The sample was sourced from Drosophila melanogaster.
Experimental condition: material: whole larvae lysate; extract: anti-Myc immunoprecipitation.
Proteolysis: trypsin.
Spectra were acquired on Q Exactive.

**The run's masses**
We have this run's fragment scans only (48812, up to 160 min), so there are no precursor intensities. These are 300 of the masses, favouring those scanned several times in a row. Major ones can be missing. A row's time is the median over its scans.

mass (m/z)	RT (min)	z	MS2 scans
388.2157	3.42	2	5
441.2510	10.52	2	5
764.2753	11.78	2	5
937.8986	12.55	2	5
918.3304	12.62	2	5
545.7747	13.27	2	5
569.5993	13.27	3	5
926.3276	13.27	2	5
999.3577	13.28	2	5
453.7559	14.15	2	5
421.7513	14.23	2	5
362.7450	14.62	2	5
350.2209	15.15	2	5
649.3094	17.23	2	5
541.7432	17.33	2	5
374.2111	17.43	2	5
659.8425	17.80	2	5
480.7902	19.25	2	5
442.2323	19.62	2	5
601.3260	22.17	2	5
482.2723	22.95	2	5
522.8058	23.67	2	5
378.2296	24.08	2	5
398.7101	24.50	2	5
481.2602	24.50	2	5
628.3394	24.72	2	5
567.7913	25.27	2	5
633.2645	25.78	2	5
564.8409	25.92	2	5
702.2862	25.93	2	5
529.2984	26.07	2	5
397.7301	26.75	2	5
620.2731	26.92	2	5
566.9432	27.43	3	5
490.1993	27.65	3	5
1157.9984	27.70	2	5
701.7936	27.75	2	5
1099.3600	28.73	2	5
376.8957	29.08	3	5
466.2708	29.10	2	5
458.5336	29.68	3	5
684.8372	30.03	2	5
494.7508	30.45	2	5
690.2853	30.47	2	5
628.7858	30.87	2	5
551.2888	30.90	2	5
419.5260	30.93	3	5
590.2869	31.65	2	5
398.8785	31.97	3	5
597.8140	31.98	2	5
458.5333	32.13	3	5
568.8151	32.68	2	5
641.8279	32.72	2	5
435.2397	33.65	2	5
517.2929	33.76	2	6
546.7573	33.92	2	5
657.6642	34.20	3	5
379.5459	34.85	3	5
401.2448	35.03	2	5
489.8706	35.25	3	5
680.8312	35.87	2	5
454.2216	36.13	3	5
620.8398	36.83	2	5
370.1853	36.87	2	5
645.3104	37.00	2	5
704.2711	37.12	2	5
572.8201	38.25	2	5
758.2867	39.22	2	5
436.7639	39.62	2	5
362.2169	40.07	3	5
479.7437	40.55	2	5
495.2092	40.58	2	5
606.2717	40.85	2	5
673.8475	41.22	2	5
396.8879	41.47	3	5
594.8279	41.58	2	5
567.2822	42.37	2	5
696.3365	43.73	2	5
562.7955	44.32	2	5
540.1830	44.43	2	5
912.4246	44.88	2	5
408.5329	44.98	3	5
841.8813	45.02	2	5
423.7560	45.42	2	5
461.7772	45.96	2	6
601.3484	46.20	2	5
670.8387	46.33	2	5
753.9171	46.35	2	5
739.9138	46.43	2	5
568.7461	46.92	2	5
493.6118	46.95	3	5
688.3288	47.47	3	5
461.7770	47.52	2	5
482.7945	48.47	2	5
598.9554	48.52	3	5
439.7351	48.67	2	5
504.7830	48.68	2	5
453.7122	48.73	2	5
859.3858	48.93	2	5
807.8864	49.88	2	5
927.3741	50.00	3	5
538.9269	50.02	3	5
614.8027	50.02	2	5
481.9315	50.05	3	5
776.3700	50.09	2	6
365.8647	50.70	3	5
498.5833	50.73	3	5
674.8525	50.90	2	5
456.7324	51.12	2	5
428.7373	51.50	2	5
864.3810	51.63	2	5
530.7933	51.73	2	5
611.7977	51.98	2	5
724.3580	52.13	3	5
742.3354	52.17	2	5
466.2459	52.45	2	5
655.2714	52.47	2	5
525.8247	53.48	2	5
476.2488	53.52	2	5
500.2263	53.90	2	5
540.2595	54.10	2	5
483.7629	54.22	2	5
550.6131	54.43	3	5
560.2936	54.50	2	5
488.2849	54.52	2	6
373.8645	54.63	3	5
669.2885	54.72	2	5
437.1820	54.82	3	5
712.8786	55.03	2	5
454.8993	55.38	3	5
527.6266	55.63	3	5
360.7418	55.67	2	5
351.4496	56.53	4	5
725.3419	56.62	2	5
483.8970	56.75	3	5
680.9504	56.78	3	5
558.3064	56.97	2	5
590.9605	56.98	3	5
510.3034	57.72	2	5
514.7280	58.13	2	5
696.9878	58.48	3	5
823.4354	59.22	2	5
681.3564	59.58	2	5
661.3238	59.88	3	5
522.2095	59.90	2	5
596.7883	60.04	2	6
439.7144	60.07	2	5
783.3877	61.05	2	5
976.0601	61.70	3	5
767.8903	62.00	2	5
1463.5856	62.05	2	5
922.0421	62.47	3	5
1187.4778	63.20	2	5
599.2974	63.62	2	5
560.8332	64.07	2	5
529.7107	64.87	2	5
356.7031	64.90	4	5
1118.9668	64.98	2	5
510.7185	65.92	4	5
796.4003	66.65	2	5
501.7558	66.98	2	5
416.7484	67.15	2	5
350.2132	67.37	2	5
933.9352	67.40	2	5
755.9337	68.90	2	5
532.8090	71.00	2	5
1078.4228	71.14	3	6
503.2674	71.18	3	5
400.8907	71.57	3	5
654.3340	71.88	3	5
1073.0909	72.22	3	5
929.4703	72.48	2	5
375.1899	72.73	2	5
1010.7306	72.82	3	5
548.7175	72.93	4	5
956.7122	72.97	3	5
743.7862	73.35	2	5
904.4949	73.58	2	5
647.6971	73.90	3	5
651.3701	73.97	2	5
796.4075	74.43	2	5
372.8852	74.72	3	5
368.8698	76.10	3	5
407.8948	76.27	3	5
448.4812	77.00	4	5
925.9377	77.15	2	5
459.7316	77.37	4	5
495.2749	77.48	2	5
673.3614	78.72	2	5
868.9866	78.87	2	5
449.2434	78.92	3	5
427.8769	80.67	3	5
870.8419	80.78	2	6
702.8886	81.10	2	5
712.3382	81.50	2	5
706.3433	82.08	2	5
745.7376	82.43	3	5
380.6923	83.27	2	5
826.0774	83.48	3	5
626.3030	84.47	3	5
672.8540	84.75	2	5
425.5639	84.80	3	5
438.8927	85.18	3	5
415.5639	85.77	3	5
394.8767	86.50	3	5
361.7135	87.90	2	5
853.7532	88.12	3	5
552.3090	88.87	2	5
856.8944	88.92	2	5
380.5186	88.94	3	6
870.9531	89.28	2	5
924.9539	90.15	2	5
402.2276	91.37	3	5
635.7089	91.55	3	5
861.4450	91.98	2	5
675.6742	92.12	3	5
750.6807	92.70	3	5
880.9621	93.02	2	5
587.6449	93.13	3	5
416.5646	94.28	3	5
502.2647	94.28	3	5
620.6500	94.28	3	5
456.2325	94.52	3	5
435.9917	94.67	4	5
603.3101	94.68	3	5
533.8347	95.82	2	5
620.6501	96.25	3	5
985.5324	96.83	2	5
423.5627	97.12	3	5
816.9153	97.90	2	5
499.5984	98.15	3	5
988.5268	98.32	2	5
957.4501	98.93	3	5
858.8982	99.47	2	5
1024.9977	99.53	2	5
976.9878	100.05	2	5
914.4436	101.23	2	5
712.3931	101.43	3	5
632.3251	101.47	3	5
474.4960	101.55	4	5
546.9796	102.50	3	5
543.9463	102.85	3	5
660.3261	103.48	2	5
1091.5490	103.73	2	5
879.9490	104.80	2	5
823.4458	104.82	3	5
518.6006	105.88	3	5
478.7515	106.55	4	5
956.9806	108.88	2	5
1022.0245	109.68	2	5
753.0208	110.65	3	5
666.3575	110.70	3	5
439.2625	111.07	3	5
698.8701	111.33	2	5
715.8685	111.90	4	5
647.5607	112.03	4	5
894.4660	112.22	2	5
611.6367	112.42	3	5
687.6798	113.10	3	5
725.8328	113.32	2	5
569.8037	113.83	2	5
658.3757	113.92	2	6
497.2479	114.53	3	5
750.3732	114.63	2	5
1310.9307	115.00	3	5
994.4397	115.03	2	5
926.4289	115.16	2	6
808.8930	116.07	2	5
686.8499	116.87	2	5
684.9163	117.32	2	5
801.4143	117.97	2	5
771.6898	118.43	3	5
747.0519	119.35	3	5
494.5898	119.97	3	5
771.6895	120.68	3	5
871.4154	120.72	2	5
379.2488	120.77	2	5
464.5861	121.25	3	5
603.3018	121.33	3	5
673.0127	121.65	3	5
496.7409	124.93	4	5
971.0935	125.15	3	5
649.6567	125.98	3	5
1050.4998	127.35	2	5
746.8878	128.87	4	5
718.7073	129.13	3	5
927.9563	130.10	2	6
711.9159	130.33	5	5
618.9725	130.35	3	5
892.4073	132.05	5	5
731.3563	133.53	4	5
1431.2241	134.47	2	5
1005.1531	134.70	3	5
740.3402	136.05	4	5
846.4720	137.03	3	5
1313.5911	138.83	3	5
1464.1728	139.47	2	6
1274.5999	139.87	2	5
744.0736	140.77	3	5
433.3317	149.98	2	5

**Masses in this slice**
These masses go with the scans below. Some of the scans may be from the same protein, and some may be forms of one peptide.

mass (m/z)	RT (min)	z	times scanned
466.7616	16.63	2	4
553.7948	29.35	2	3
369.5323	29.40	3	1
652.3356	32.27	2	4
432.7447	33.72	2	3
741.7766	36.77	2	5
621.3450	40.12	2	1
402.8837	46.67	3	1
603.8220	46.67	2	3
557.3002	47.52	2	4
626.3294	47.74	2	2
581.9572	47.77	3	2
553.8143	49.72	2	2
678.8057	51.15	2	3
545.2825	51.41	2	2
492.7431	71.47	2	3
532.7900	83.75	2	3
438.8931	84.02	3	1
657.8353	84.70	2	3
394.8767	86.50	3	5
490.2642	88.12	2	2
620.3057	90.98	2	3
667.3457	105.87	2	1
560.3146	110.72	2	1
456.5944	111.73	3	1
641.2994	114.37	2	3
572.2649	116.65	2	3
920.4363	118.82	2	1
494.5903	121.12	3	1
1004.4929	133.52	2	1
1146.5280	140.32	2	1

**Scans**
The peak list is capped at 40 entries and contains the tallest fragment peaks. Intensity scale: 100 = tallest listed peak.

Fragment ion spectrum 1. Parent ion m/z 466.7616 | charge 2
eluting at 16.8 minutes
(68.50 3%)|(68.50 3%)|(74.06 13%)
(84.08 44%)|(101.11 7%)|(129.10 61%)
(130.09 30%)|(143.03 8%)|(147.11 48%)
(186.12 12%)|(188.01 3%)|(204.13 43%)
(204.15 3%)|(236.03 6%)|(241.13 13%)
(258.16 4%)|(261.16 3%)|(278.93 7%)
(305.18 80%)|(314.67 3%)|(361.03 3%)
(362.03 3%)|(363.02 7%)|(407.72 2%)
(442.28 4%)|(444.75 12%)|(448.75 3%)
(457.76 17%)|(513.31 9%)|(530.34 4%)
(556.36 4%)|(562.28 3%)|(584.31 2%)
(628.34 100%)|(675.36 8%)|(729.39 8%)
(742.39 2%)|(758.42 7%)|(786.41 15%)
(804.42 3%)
Ranking:
  TRLAADTGK (99%)
What each peak is: 628.34 = b6, 305.18 = y3, 129.10 = y1-H2O, 147.11 = y1, 84.08 = immonium K-NH3, 204.13 = y2, 130.09 = y1-NH3, 457.76 = precursor-H2O^2+, 786.41 = b8, 74.06 = a1, 241.13 = b2-NH3, 186.12 = y2-H2O, 513.31 = b5, 729.39 = b7, 675.36 = y7, 758.42 = a8, 101.11 = immonium K, 442.28 = b4, 258.16 = b2, 314.67 = b6^2+, 562.28 = y6, 407.72 = y8-NH3^2+

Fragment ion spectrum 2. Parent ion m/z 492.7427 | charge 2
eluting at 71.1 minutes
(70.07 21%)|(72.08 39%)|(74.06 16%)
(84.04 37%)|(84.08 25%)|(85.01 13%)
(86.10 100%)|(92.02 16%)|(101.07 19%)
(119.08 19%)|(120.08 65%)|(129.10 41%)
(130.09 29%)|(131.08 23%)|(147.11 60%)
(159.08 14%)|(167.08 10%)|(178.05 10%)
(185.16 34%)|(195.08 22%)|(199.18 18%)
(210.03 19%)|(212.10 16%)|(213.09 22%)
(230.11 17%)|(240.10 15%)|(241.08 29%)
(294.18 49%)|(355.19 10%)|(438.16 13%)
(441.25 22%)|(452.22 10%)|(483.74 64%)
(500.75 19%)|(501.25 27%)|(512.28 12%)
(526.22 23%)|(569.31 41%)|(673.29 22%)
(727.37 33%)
Ranking:
  QEGTGAFFK (99%)
What each peak is: 120.08 = immonium F, 483.74 = precursor-H2O^2+, 147.11 = y1, 294.18 = y2, 129.10 = y1-H2O, 569.31 = y5, 84.04 = immonium E-H2O, 727.37 = y7, 241.08 = b2-NH3, 130.09 = y1-NH3, 84.08 = immonium K-NH3, 131.08 = int GT-CO, 526.22 = b6-H2O, 673.29 = b7-H2O, 441.25 = y3, 101.07 = a1, 230.11 = a2, 74.06 = immonium T, 240.10 = b2-H2O, 159.08 = int GT, 512.28 = y4, 355.19 = y7-H2O^2+

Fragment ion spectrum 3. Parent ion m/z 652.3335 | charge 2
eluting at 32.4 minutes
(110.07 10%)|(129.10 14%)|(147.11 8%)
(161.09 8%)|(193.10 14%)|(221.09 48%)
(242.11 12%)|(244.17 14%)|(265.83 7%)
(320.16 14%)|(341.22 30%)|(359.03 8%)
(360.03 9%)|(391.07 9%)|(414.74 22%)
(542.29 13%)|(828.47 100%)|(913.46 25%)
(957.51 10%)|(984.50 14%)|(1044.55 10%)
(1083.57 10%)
Ranking:
  GYVAGDSKANPPK (99%)
What each peak is: 221.09 = b2, 341.22 = y3, 913.46 = y9, 193.10 = a2, 984.50 = y10, 320.16 = b3, 129.10 = y1-H2O, 244.17 = y2, 542.29 = y11^2+, 1083.57 = y11, 147.11 = y1

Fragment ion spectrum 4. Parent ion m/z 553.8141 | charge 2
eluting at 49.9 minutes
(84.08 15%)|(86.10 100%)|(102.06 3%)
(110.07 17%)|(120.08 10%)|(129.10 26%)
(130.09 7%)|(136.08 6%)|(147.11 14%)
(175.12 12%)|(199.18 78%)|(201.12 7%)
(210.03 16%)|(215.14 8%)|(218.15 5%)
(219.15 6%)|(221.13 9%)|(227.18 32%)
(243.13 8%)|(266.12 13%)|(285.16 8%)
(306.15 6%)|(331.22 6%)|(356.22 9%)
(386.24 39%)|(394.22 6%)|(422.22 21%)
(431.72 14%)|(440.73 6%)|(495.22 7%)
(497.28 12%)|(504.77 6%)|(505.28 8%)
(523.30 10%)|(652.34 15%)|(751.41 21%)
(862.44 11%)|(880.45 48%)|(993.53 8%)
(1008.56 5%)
Ranking:
  LLEVEHPAAK (99%)
What each peak is: 86.10 = immonium L/I, 199.18 = a2, 880.45 = y8, 386.24 = y4, 227.18 = b2, 129.10 = y1-H2O, 751.41 = y7, 110.07 = immonium H, 652.34 = y6, 84.08 = immonium K-NH3, 431.72 = y8-H2O^2+, 147.11 = y1, 497.28 = y9^2+, 862.44 = y8-H2O, 523.30 = y5, 356.22 = b3, 993.53 = y9, 243.13 = int LE, 215.14 = int LE-CO, 495.22 = int EVEH, 201.12 = y2-NH3, 130.09 = y1-NH3, 440.73 = y8^2+, 218.15 = y2, 102.06 = immonium E

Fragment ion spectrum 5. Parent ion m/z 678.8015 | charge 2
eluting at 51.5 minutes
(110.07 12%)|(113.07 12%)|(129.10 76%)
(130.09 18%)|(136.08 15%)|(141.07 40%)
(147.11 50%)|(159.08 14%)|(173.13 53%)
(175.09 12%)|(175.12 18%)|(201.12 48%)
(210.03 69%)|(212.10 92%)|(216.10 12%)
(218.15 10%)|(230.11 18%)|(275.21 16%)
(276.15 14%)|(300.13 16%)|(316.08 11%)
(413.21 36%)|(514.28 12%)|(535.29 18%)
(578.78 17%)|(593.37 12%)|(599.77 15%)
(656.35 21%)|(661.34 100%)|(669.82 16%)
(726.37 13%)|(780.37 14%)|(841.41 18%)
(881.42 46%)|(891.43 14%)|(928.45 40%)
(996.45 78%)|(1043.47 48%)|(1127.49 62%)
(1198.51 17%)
Ranking:
  GTAMDTNMMEKK (99%)
What each peak is: 212.10 = b3-H2O, 996.45 = y8, 129.10 = y1-H2O, 1127.49 = y9, 147.11 = y1, 881.42 = y7, 141.07 = b2-H2O, 230.11 = b3, 535.29 = y4, 130.09 = y1-NH3, 1198.51 = y10, 275.21 = y2, 599.77 = y10^2+, 159.08 = b2, 780.37 = y6, 216.10 = int TN

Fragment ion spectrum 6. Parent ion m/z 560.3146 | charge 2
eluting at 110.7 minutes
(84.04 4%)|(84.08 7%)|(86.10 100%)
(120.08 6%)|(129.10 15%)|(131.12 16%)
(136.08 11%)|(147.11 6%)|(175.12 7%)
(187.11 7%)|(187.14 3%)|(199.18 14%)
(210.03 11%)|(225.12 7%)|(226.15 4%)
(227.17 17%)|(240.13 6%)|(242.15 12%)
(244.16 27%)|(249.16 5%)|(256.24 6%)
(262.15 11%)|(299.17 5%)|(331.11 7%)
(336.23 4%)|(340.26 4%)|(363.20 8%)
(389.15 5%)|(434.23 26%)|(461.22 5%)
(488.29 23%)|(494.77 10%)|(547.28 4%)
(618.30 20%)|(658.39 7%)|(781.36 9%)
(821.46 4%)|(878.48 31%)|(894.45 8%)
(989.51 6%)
Ranking:
  IQGYGLPFPK (99%)
What each peak is: 86.10 = immonium L/I, 878.48 = y8, 244.16 = y2, 488.29 = y4, 129.10 = y1-H2O, 242.15 = b2, 136.08 = immonium Y, 84.08 = immonium K-NH3, 658.39 = y6, 225.12 = b2-NH3, 147.11 = y1, 989.51 = y9-NH3, 120.08 = immonium F, 299.17 = b3, 84.04 = immonium Q-NH3, 226.15 = y2-H2O, 821.46 = y7

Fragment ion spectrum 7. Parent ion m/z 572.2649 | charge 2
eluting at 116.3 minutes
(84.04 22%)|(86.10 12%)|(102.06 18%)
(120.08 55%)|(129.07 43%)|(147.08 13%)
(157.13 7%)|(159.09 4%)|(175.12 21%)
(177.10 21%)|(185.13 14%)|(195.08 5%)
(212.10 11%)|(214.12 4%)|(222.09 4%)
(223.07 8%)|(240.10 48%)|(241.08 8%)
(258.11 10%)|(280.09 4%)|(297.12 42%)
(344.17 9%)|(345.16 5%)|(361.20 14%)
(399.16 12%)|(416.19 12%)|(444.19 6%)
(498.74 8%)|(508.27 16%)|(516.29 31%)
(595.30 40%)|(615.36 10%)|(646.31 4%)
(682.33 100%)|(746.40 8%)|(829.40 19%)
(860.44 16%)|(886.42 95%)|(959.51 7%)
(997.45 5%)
Ranking:
  EQGFSSFWR (99%)
What each peak is: 682.33 = y5, 886.42 = y7, 120.08 = immonium F, 240.10 = b2-H2O, 297.12 = b3-H2O, 595.30 = y4, 84.04 = immonium E-H2O, 175.12 = y1, 829.40 = y6, 102.06 = a1, 508.27 = y3, 361.20 = y2, 258.11 = b2, 344.17 = y2-NH3, 241.08 = b2-NH3, 498.74 = y8-H2O^2+, 444.19 = b4-H2O, 997.45 = y8-NH3, 159.09 = immonium W

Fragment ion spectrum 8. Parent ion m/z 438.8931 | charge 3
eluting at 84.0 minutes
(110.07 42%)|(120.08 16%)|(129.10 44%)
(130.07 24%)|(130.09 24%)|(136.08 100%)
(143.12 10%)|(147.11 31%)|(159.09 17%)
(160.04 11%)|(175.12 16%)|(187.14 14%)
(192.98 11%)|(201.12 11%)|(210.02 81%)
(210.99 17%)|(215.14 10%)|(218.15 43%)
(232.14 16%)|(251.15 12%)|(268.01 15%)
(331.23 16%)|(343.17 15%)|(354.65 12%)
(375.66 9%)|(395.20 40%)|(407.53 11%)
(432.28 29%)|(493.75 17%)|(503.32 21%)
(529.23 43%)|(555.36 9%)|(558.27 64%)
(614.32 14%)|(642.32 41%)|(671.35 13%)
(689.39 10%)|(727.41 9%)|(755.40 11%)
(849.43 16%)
Ranking:
  NTLHC[Carbamidomethyl]WATIAK (99%)
What each peak is: 129.10 = y1-H2O, 218.15 = y2, 110.07 = immonium H, 147.11 = y1, 432.28 = y4, 130.09 = y1-NH3, 503.32 = y5, 159.09 = immonium W, 493.75 = y8^2+, 849.43 = y7, 331.23 = y3, 201.12 = y2-NH3, 689.39 = y6

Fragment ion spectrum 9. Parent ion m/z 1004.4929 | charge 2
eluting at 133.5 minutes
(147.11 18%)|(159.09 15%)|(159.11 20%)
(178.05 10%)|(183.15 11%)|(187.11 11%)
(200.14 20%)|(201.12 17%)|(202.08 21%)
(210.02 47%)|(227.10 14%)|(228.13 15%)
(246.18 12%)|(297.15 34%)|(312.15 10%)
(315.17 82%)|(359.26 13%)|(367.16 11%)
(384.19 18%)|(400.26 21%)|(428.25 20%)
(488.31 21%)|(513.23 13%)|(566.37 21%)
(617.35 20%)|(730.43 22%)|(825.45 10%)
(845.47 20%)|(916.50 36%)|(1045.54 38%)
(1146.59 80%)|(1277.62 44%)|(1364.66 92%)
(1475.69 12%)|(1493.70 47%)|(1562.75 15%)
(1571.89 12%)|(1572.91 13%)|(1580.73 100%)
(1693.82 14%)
Ranking:
  ISNLSESMTEADLEELVK (99%)
What each peak is: 1580.73 = y14, 1364.66 = y12, 315.17 = b3, 1146.59 = y10, 1493.70 = y13, 1277.62 = y11, 1045.54 = y9, 916.50 = y8, 297.15 = b3-H2O, 730.43 = y6, 202.08 = int SN, 488.31 = y4, 400.26 = a4, 200.14 = int NL-CO, 617.35 = y5, 845.47 = y7, 428.25 = b4, 147.11 = y1, 201.12 = b2, 228.13 = int NL, 1693.82 = y15, 359.26 = y3, 1475.69 = y13-H2O, 246.18 = y2

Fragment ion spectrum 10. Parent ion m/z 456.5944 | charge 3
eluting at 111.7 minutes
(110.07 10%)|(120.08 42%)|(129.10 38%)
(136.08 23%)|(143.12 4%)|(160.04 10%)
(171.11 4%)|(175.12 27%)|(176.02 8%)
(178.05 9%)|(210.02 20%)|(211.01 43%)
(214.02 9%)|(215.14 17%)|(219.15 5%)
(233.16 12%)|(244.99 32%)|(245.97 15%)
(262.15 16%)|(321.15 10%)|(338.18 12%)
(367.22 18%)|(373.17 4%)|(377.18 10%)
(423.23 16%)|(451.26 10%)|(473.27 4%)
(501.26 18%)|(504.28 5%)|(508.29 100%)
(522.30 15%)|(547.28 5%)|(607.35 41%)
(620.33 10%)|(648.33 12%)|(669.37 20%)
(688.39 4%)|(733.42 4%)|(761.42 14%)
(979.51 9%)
Ranking:
  IFKSDGIVGLYR (99%)
What each peak is: 508.29 = y4, 120.08 = immonium F, 607.35 = y5, 175.12 = y1, 136.08 = immonium Y, 761.42 = b7, 338.18 = y2, 233.16 = a2, 648.33 = b6, 620.33 = a6, 451.26 = y3, 321.15 = y2-NH3, 979.51 = y9, 373.17 = int SDGI, 143.12 = int GI-CO, 733.42 = a7, 171.11 = int GI

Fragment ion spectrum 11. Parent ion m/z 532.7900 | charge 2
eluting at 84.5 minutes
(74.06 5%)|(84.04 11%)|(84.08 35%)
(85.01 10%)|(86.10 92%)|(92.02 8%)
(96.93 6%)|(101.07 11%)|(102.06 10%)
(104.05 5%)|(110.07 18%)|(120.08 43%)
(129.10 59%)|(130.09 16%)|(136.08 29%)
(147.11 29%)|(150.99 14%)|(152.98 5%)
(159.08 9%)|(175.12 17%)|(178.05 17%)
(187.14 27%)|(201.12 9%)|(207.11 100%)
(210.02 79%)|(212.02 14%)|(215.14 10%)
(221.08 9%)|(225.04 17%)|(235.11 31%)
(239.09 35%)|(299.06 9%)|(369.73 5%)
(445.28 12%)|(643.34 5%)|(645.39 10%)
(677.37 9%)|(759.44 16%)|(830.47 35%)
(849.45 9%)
Ranking:
  SFANSINLAK (99%)
What each peak is: 207.11 = a2, 86.10 = immonium L/I, 129.10 = y1-H2O, 120.08 = immonium F, 830.47 = y8, 84.08 = immonium K-NH3, 235.11 = b2, 147.11 = y1, 130.09 = y1-NH3, 759.44 = y7, 445.28 = y4, 645.39 = y6, 201.12 = y2-NH3

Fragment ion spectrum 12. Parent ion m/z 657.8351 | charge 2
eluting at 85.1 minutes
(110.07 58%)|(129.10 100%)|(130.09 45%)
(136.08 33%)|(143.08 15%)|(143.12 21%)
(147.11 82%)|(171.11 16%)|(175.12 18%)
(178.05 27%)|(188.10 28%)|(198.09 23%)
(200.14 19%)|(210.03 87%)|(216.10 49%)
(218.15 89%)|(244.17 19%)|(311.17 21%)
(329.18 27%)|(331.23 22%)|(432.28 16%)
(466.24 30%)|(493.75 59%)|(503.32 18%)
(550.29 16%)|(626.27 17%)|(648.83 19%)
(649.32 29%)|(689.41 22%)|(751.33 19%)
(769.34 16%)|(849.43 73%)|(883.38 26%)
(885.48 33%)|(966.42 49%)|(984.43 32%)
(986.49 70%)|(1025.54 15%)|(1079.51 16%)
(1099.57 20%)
Same neutral mass as scan 8, at another charge. Shared peaks include that scan's y1, y2, y3, y4, y5, y7 and y8^2+.
Ranking:
  NTLHC[Carbamidomethyl]WATIAK (99%)
What each peak is: 129.10 = y1-H2O, 218.15 = y2, 147.11 = y1, 849.43 = y7, 986.49 = y8, 493.75 = y8^2+, 110.07 = immonium H, 966.42 = b8-H2O, 216.10 = b2, 130.09 = y1-NH3, 984.43 = b8, 466.24 = b4, 649.32 = precursor-NH3^2+, 188.10 = a2, 329.18 = b3, 883.38 = b7, 198.09 = b2-H2O, 331.23 = y3, 311.17 = b3-H2O, 1099.57 = y9, 648.83 = precursor-H2O^2+, 200.14 = y2-H2O, 503.32 = y5, 626.27 = b5, 1079.51 = b9-H2O, 550.29 = y9^2+, 432.28 = y4

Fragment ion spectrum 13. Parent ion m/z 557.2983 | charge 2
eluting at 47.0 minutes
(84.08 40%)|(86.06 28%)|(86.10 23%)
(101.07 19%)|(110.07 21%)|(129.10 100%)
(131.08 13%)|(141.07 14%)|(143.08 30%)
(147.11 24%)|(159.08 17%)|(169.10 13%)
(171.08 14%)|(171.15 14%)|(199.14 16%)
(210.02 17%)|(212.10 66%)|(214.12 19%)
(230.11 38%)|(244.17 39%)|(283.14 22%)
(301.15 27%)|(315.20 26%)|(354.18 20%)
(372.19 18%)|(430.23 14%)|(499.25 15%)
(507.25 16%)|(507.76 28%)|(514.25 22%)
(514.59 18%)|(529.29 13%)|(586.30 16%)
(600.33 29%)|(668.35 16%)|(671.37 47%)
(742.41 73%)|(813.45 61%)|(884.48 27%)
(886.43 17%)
Ranking:
  ASAAAAAAVDAPK (99%)
What each peak is: 129.10 = y1-H2O, 742.41 = y8, 212.10 = b3-H2O, 813.45 = y9, 671.37 = y7, 84.08 = immonium K-NH3, 244.17 = y2, 230.11 = b3, 143.08 = int AA, 600.33 = y6, 884.48 = y10, 301.15 = b4, 315.20 = y3, 147.11 = y1, 283.14 = b4-H2O, 354.18 = b5-H2O, 214.12 = int AAA, 372.19 = b5, 159.08 = b2, 430.23 = y4, 141.07 = b2-H2O, 131.08 = a2, 169.10 = int AP

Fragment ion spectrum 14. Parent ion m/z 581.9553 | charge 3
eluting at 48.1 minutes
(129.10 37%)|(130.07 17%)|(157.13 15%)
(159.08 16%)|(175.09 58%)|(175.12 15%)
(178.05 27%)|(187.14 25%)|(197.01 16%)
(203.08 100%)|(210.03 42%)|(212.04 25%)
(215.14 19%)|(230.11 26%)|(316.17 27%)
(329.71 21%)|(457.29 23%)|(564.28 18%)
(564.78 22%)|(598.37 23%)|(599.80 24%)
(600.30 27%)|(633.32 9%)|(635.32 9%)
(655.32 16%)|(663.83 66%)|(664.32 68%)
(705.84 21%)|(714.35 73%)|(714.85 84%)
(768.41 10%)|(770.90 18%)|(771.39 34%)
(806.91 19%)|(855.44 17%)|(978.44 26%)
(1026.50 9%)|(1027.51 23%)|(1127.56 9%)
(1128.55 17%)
Ranking: none found

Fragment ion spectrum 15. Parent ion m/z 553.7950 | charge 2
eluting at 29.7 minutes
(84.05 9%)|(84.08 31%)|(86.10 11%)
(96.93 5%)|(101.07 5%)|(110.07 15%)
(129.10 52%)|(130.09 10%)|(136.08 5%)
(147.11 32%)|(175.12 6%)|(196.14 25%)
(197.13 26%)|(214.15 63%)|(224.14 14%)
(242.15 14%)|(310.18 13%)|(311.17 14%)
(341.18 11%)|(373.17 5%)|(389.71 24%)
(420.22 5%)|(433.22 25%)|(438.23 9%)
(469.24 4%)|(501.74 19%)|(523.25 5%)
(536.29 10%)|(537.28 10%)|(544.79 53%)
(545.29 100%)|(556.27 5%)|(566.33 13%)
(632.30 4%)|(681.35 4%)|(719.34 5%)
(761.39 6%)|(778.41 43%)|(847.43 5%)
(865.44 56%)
Ranking:
  QISPDKQYK (99%)
What each peak is: 545.29 = precursor-NH3^2+, 214.15 = a2, 865.44 = y7, 544.79 = precursor-H2O^2+, 129.10 = y1-H2O, 778.41 = y6, 147.11 = y1, 84.08 = immonium K-NH3, 433.22 = y7^2+, 389.71 = y6^2+, 224.14 = b2-H2O, 311.17 = b3-H2O, 242.15 = b2, 566.33 = y4, 310.18 = y2, 86.10 = immonium L/I, 341.18 = y5^2+, 130.09 = y1-NH3, 84.05 = immonium Q-NH3, 438.23 = y3, 101.07 = a1, 420.22 = y3-H2O, 136.08 = immonium Y, 523.25 = b5-H2O, 847.43 = y7-H2O, 681.35 = y5, 469.24 = int PDKQ, 632.30 = int PDKQY

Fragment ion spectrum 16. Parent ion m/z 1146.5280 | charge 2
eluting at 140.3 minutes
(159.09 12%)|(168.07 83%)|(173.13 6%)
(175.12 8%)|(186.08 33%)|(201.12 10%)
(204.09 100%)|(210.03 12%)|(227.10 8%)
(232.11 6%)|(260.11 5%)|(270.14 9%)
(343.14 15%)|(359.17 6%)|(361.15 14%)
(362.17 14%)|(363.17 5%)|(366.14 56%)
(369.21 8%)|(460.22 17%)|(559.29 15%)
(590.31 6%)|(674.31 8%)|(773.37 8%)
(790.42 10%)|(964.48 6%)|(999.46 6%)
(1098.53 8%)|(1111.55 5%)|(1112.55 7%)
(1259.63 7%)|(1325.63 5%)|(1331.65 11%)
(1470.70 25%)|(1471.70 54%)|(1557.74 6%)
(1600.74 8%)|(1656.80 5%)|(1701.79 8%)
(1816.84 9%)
Ranking:
  VFDLDTEPDFFSSPFGGIGSR via the M+2 peak (85%)
What each peak is: 1471.70 = y14 isotope, 1470.70 = y14, 362.17 = b3, 790.42 = y8, 175.12 = y1, 1112.55 = y11 isotope, 964.48 = y10, 1111.55 = y11

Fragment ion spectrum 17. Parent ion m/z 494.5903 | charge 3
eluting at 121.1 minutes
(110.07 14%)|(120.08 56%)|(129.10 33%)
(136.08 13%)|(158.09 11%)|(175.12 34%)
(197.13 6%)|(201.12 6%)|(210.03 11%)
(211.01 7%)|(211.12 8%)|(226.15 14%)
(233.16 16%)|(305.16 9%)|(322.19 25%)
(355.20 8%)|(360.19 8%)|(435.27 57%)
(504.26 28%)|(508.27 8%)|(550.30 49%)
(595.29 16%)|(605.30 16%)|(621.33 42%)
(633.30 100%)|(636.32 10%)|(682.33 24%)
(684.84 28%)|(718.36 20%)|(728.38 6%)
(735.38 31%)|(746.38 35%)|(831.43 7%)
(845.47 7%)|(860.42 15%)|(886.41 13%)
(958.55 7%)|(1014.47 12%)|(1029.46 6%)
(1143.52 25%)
Compared with scan 7, this peptide measures about 338.23 Da heavier. Shared peaks include that scan's y1, y3, y4, y5 and y7.
Ranking:
  IPKEQGFSSFWR (95%)
What each peak is: 120.08 = immonium F, 175.12 = y1, 684.84 = y11^2+, 1143.52 = y9, 682.33 = y5, 595.29 = y4, 886.41 = y7, 1014.47 = y8, 158.09 = y1-NH3, 636.32 = y10^2+, 355.20 = int PKE, 508.27 = y3
Likely co-fragmented peptide: ARFEELNADLFR (3+), giving 322.19 = y2, 435.27 = y3, 504.26 = b4, 550.30 = y4, 621.33 = y5, 633.30 = b5, 735.38 = y6, 746.38 = b6, 860.42 = b7

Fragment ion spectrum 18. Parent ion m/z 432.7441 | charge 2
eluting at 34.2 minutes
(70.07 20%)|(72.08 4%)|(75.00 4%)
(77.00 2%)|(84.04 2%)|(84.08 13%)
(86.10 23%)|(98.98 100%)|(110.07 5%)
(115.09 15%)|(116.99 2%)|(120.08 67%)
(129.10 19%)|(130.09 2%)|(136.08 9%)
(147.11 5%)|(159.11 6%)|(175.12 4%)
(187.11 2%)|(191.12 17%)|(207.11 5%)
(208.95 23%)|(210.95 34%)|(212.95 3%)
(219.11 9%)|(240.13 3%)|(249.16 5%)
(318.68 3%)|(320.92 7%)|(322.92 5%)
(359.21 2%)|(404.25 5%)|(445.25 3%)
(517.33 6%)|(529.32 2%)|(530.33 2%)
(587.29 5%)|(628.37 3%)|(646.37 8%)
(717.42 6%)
Ranking:
  FAEIKEK (99%)
What each peak is: 120.08 = immonium F, 86.10 = immonium L/I, 129.10 = y1-H2O, 191.12 = a2, 84.08 = immonium K-NH3, 219.11 = b2, 646.37 = y5, 717.42 = y6, 517.33 = y4, 147.11 = y1, 404.25 = y3, 628.37 = y5-H2O, 130.09 = y1-NH3, 359.21 = y6^2+, 84.04 = immonium E-H2O

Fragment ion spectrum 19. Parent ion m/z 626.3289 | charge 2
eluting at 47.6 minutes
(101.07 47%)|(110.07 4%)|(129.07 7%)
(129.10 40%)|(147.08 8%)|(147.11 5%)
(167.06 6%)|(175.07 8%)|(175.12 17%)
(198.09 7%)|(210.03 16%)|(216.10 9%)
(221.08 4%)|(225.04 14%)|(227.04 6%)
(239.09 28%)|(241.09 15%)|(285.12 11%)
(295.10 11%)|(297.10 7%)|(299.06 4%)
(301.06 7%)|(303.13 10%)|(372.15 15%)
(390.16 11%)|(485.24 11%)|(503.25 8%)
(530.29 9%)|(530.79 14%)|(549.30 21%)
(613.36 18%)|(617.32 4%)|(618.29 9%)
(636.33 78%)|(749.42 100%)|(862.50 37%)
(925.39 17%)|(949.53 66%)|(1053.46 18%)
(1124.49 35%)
Ranking: unidentified

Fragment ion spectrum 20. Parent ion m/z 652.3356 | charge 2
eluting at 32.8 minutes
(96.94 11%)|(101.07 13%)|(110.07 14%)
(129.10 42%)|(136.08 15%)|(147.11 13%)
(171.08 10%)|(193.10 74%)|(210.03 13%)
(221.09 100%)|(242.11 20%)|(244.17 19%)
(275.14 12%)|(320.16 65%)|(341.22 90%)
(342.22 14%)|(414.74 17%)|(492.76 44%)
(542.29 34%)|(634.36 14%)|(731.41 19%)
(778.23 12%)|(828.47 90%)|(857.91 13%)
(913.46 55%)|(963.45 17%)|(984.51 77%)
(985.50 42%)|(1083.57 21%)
Same precursor as scan 3 and at about the same time. Shared peaks include that scan's b3, y1, y2, y3, y9, y10, y11 and y11^2+.
Ranking:
  GYVAGDSKANPPK (99%)
What each peak is: 221.09 = b2, 341.22 = y3, 984.51 = y10, 193.10 = a2, 320.16 = b3, 913.46 = y9, 492.76 = y10^2+, 129.10 = y1-H2O, 542.29 = y11^2+, 1083.57 = y11, 244.17 = y2, 963.45 = b10, 136.08 = immonium Y, 147.11 = y1

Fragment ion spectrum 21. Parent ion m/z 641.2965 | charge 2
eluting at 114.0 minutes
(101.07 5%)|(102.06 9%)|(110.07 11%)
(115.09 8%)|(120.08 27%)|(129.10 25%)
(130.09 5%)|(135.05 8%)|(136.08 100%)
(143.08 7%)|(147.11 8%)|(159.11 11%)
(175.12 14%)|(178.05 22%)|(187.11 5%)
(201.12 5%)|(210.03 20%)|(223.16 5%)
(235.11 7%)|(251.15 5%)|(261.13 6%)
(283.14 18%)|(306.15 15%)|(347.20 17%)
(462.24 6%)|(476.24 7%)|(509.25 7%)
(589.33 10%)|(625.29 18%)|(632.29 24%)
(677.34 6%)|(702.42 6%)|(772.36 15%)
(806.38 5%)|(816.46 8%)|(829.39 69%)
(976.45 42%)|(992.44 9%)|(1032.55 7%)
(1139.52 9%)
Ranking:
  AAYFGFYDTAR (99%)
What each peak is: 136.08 = immonium Y, 829.39 = y7, 976.45 = y8, 120.08 = immonium F, 632.29 = precursor-H2O^2+, 625.29 = y5, 347.20 = y3, 306.15 = b3, 772.36 = y6, 175.12 = y1, 1139.52 = y9, 115.09 = a2, 143.08 = b2, 235.11 = int AY, 462.24 = y4

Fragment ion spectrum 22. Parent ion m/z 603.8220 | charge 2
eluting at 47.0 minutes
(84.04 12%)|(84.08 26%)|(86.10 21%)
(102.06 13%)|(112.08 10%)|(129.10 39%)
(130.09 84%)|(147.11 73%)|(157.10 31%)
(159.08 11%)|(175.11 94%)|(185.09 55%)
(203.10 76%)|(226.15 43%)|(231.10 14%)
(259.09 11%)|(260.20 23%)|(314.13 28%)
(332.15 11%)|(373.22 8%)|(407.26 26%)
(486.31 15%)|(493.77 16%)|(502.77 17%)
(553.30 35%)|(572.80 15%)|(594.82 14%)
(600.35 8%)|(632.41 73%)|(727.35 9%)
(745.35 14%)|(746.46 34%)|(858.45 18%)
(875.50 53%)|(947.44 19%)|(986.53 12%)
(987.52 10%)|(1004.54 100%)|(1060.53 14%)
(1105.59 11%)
Ranking:
  TTEENPKFIK (99%)
What each peak is: 1004.54 = y8, 175.11 = a2, 130.09 = y1-NH3, 203.10 = b2, 632.41 = y5, 147.11 = y1, 185.09 = b2-H2O, 875.50 = y7, 226.15 = int PK, 129.10 = y1-H2O, 553.30 = y9^2+, 746.46 = y6, 314.13 = b3-H2O, 84.08 = immonium K-NH3, 407.26 = y3, 260.20 = y2, 86.10 = immonium L/I, 947.44 = b8, 502.77 = y8^2+, 493.77 = y8-H2O^2+, 486.31 = int PKFI, 594.82 = precursor-H2O^2+, 1060.53 = b9, 231.10 = int TE, 102.06 = immonium E, 986.53 = y8-H2O, 84.04 = immonium E-H2O, 1105.59 = y9, 332.15 = b3, 259.09 = int EE, 987.52 = y8-NH3, 373.22 = int PKF

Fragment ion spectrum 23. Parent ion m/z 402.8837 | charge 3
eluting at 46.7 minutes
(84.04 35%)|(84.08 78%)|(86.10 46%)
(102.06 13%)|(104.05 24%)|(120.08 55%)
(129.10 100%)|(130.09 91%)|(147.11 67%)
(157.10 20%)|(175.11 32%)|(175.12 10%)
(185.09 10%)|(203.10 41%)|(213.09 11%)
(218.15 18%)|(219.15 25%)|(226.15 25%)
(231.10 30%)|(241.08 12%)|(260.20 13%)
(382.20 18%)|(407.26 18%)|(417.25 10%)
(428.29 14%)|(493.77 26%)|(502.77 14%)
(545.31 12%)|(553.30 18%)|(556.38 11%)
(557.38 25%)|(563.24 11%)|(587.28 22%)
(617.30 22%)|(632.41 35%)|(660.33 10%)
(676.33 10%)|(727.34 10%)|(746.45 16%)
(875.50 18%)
The same neutral mass as scan 22, in a different charge state and at about the same time. Recurring here: that scan's y1, y2, y3, y5, y6, y7, y8^2+ and y9^2+.
Ranking:
  TTEENPKFIK (99%)
What each peak is: 129.10 = y1-H2O, 130.09 = y1-NH3, 84.08 = immonium K-NH3, 147.11 = y1, 120.08 = immonium F, 86.10 = immonium L/I, 203.10 = b2, 632.41 = y5, 84.04 = immonium E-H2O, 175.11 = a2, 231.10 = int TE, 493.77 = y8-H2O^2+, 226.15 = int PK, 407.26 = y3, 553.30 = y9^2+, 875.50 = y7, 746.45 = y6, 502.77 = y8^2+, 260.20 = y2, 102.06 = immonium E, 213.09 = int TE-H2O, 185.09 = b2-H2O

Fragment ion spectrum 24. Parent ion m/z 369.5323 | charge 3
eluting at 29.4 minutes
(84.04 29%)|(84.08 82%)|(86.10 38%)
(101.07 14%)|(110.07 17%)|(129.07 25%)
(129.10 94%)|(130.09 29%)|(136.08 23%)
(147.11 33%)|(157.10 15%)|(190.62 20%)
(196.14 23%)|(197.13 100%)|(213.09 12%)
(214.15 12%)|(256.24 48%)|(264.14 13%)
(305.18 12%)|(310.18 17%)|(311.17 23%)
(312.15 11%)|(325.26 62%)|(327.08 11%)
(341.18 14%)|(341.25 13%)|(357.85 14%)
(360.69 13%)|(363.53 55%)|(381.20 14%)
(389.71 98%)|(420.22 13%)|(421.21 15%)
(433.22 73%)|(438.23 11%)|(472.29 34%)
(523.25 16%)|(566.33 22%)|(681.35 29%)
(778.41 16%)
The same neutral mass as scan 15, in a different charge state and at about the same time. Shared peaks include that scan's y2, y3, y4, y5, y5^2+, y6, y6^2+ and y7^2+.
Ranking:
  QISPDKQYK (99%)
What each peak is: 389.71 = y6^2+, 129.10 = y1-H2O, 84.08 = immonium K-NH3, 433.22 = y7^2+, 363.53 = precursor-H2O^3+, 86.10 = immonium L/I, 147.11 = y1, 681.35 = y5, 84.04 = immonium Q-NH3, 130.09 = y1-NH3, 136.08 = immonium Y, 311.17 = b3-H2O, 566.33 = y4, 310.18 = y2, 523.25 = b5-H2O, 778.41 = y6, 421.21 = y3-NH3, 381.20 = y6-NH3^2+, 101.07 = a1, 341.18 = y5^2+, 420.22 = y3-H2O, 214.15 = a2, 213.09 = int PD, 312.15 = b3-NH3, 438.23 = y3

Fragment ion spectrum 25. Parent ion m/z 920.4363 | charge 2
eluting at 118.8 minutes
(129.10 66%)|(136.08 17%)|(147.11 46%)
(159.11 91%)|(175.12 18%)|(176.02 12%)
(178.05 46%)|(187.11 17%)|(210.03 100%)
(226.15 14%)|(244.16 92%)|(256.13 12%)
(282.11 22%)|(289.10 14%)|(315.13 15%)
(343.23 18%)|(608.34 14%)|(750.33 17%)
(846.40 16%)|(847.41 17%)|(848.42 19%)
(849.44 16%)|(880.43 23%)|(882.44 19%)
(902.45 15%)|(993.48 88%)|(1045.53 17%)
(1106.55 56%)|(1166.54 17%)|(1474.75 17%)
Ranking:
  GSSTC[Carbamidomethyl]QLIFEDC[Carbamidomethyl]VVPK (90%)
What each peak is: 244.16 = y2, 993.48 = y8, 129.10 = y1-H2O, 1106.55 = y9, 147.11 = y1, 848.42 = y14^2+, 343.23 = y3, 847.41 = b8, 846.40 = y7, 315.13 = b4-H2O, 226.15 = y2-H2O

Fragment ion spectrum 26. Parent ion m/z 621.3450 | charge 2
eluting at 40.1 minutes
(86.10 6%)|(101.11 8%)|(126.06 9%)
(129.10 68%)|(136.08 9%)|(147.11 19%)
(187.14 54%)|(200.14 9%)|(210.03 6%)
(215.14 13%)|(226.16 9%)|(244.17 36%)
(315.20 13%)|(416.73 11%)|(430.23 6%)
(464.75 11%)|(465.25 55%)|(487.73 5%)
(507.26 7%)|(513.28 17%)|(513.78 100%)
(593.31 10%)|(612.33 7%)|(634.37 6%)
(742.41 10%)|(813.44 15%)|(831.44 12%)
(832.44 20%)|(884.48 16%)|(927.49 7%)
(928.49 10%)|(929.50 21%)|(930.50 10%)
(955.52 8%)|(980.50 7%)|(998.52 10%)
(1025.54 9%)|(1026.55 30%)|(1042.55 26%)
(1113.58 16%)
Against scan 13, the neutral mass is about 128.09 Da heavier. Recurring here: scan 13's y1, y2, y3, y4, y8, y9 and y10.
Ranking:
  KASAAAAAAVDAPK (99%)
What each peak is: 129.10 = y1-H2O, 244.17 = y2, 1042.55 = y12, 147.11 = y1, 1113.58 = y13, 884.48 = y10, 813.44 = y9, 315.20 = y3, 742.41 = y8, 998.52 = b12, 200.14 = b2, 226.16 = y2-H2O, 101.11 = a1, 955.52 = y11, 927.49 = b11, 430.23 = y4

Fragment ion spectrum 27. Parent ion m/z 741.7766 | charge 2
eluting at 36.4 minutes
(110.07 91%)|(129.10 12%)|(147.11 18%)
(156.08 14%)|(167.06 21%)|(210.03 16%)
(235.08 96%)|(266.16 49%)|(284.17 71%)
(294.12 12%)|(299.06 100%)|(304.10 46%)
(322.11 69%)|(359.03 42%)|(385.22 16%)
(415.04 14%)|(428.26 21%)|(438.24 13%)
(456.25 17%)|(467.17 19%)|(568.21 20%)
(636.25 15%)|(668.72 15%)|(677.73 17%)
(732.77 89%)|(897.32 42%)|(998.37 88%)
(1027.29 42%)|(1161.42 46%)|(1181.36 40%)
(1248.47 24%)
Ranking: unidentified

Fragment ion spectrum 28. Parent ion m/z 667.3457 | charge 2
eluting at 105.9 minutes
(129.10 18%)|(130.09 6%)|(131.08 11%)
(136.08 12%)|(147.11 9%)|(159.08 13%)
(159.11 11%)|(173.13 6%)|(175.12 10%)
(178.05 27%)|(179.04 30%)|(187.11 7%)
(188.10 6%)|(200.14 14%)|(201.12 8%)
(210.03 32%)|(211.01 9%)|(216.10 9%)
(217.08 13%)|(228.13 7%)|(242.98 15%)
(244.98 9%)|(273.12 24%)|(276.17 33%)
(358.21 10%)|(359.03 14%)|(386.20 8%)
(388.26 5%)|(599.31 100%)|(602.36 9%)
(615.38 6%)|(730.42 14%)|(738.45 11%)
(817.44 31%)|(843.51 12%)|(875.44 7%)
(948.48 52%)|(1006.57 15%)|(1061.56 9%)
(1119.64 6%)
Ranking:
  SANIMSDVQAGLK (99%)
What each peak is: 948.48 = y9, 817.44 = y8, 273.12 = b3, 129.10 = y1-H2O, 730.42 = y7, 159.08 = b2, 131.08 = a2, 358.21 = a4, 1061.56 = y10, 147.11 = y1, 386.20 = b4, 130.09 = y1-NH3, 615.38 = y6, 388.26 = y4

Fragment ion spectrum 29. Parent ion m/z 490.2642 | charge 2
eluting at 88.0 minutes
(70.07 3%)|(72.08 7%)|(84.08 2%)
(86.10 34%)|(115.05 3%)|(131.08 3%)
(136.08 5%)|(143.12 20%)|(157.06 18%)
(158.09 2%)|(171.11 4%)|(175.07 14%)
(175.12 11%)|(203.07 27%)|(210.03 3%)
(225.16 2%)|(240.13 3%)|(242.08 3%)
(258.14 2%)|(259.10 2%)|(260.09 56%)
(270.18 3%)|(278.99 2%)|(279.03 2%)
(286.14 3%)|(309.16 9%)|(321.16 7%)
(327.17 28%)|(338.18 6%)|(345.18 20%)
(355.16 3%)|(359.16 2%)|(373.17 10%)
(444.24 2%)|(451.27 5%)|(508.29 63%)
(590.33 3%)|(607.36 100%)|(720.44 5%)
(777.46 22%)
Relative to scan 10, the neutral mass is about 388.25 Da lighter. Recurring here: that scan's y1, y2, y3, y4 and y5. Moved by the same mass: scan 10's b6 to 260.09 (b3 here), b7 to 373.17 (b4 here).
Ranking:
  SDGIVGLYR (99%)
What each peak is: 607.36 = y5, 508.29 = y4, 260.09 = b3, 86.10 = immonium L/I, 203.07 = b2, 777.46 = y7, 143.12 = int GI-CO, 345.18 = a4, 175.07 = a2, 175.12 = y1, 373.17 = b4, 321.16 = y2-NH3, 72.08 = immonium V, 338.18 = y2, 720.44 = y6, 451.27 = y3, 136.08 = immonium Y, 171.11 = int GI, 590.33 = y5-NH3, 355.16 = b4-H2O, 270.18 = int GIV, 286.14 = int DGI, 242.08 = b3-H2O, 158.09 = y1-NH3

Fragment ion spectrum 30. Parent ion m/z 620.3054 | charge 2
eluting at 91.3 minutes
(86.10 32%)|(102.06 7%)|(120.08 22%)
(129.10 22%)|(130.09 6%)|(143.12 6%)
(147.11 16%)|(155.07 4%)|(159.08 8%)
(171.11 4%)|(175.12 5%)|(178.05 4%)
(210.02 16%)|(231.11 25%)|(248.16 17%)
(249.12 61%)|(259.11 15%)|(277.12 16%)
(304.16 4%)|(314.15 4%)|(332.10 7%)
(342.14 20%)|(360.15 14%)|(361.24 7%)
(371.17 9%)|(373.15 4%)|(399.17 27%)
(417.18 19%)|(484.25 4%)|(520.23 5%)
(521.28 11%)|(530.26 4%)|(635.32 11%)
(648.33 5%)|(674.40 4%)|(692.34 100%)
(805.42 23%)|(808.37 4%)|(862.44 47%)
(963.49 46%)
Ranking:
  EFTGLGNC[Carbamidomethyl]LTK (99%)
What each peak is: 692.34 = y6, 249.12 = a2, 862.44 = y8, 963.49 = y9, 86.10 = immonium L/I, 805.42 = y7, 129.10 = y1-H2O, 120.08 = immonium F, 417.18 = b4-H2O, 248.16 = y2, 277.12 = b2, 147.11 = y1, 259.11 = b2-H2O, 360.15 = b3-H2O, 521.28 = y4, 635.32 = y5, 159.08 = int TG, 102.06 = a1, 332.10 = int GNC[Carbamidomethyl], 361.24 = y3, 130.09 = y1-NH3, 143.12 = int GL-CO, 171.11 = int GL, 530.26 = b5-H2O

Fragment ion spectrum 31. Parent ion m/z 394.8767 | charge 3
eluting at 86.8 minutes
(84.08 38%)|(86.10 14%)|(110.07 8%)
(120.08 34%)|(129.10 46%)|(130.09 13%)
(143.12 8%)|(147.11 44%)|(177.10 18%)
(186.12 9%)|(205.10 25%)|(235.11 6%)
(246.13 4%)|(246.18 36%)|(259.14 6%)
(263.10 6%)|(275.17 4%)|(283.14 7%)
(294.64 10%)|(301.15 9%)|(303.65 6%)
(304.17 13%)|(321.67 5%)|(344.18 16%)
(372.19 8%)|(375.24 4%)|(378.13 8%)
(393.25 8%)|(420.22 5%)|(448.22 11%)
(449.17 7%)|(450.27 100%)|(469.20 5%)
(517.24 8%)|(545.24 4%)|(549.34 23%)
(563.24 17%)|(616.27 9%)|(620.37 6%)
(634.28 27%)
Ranking:
  GKDFDAVGFVK (99%)
What each peak is: 450.27 = y4, 129.10 = y1-H2O, 147.11 = y1, 84.08 = immonium K-NH3, 246.18 = y2, 120.08 = immonium F, 634.28 = b6, 205.10 = int GF, 549.34 = y5, 177.10 = int GF-CO, 563.24 = b5, 130.09 = y1-NH3, 304.17 = int VGF, 448.22 = b4, 301.15 = b3, 186.12 = b2, 616.27 = b6-H2O, 378.13 = int DFD, 393.25 = y3, 283.14 = b3-H2O, 449.17 = int DFDA, 263.10 = int DF, 620.37 = y6, 235.11 = int DF-CO, 420.22 = a4, 545.24 = b5-H2O, 275.17 = y5^2+, 375.24 = y3-H2O

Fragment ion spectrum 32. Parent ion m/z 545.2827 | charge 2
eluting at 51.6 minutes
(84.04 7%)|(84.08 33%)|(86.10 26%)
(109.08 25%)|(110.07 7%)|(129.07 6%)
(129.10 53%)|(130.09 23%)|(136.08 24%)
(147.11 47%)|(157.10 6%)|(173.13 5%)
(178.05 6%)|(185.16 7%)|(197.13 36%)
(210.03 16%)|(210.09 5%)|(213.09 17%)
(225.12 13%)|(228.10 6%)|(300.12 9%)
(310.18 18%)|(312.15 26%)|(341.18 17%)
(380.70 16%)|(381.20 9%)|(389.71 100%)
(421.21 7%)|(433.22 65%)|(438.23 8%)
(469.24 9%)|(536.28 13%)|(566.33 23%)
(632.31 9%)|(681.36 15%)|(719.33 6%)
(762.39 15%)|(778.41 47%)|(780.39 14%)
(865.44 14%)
Relative to scan 24, the neutral mass is about 17.02 Da lighter. Recurring here: scan 24's y2, y3, y4, y5, y5^2+, y6, y6^2+ and y7^2+.
Ranking:
  [Gln->pyro-Glu]-QISPDKQYK (99%)
What each peak is: 389.71 = y6^2+, 433.22 = y7^2+, 129.10 = y1-H2O, 147.11 = y1, 778.41 = y6, 197.13 = a2, 84.08 = immonium K-NH3, 86.10 = immonium L/I, 312.15 = b3, 136.08 = immonium Y, 566.33 = y4, 130.09 = y1-NH3, 310.18 = y2, 341.18 = y5^2+, 213.09 = int PD, 380.70 = y6-H2O^2+, 681.36 = y5, 865.44 = y7, 780.39 = b7, 225.12 = b2, 536.28 = precursor-H2O^2+, 632.31 = int PDKQY, 469.24 = int PDKQ, 381.20 = y6-NH3^2+, 300.12 = int SPD, 438.23 = y3, 84.04 = a1, 421.21 = y3-NH3

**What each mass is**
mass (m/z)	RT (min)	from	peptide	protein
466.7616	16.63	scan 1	TRLAADTGK	sesB
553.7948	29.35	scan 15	QISPDKQYK	sesB
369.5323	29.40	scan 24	QISPDKQYK	sesB
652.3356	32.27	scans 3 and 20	GYVAGDSKANPPK	eEF1alpha1
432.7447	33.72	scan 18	FAEIKEK	eEF1alpha1
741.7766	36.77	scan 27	unassigned	-
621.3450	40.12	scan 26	KASAAAAAAVDAPK	eIF3g1
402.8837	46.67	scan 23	TTEENPKFIK	eEF1alpha1
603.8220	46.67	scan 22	TTEENPKFIK	eEF1alpha1
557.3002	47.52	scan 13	ASAAAAAAVDAPK	eIF3g1
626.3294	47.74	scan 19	unassigned	-
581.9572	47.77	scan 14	unassigned	-
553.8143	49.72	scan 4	LLEVEHPAAK	CCT1
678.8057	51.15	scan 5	GTAMDTNMMEKK	eIF3g1
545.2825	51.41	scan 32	[Gln->pyro-Glu]-QISPDKQYK	sesB
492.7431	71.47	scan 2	QEGTGAFFK	sesB
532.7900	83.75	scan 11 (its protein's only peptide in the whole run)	SFANSINLAK	exu (rests on one peptide)
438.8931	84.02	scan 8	NTLHC[Carbamidomethyl]WATIAK	sesB
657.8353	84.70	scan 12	NTLHC[Carbamidomethyl]WATIAK	sesB
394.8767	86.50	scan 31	GKDFDAVGFVK	sesB
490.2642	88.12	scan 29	SDGIVGLYR	sesB
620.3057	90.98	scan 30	EFTGLGNC[Carbamidomethyl]LTK	sesB
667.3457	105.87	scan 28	SANIMSDVQAGLK	Ldh
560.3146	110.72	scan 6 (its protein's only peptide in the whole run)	IQGYGLPFPK	FI02090p (Q9VPY9) (rests on one peptide)
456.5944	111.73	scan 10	IFKSDGIVGLYR	sesB
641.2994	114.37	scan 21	AAYFGFYDTAR	sesB
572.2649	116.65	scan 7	EQGFSSFWR	sesB
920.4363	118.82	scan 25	GSSTC[Carbamidomethyl]QLIFEDC[Carbamidomethyl]VVPK	Arc42
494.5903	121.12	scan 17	IPKEQGFSSFWR	sesB
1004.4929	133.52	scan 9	ISNLSESMTEADLEELVK	eIF3g1
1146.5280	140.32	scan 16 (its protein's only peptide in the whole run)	VFDLDTEPDFFSSPFGGIGSR via the M+2 peak	FI02090p (Q9VPY9) (rests on one peptide)

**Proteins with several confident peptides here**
- Scans 1, 2, 7, 8, 10, 12, 15, 17, 21, 24, 29, 30, 31 and 32: 11 peptides of ADP,ATP carrier protein (sesB, Q26365). These scans cover residues 15-25, 59-67, 76-87, 154-162, 167-189, 203-213 and 267-286 of its 312 residues.
- Scans 3, 18, 20, 22 and 23: 3 peptides of Elongation factor 1-alpha 1 (eEF1alpha1, P08736). These scans cover residues 323-335, 372-378 and 386-395 of its 463 residues.
- Scans 5, 9, 13 and 26: 4 peptides of Eukaryotic translation initiation factor 3 subunit G-1 (eIF3g1, Q9W4X7). These scans cover residues 138-162 and 192-209 of its 269 residues.
- Scans 6 and 16: 2 peptides of FI02090p (Dmel\CG5001, Q9VPY9). These scans cover residues 124-144 and 309-318 of its 350 residues.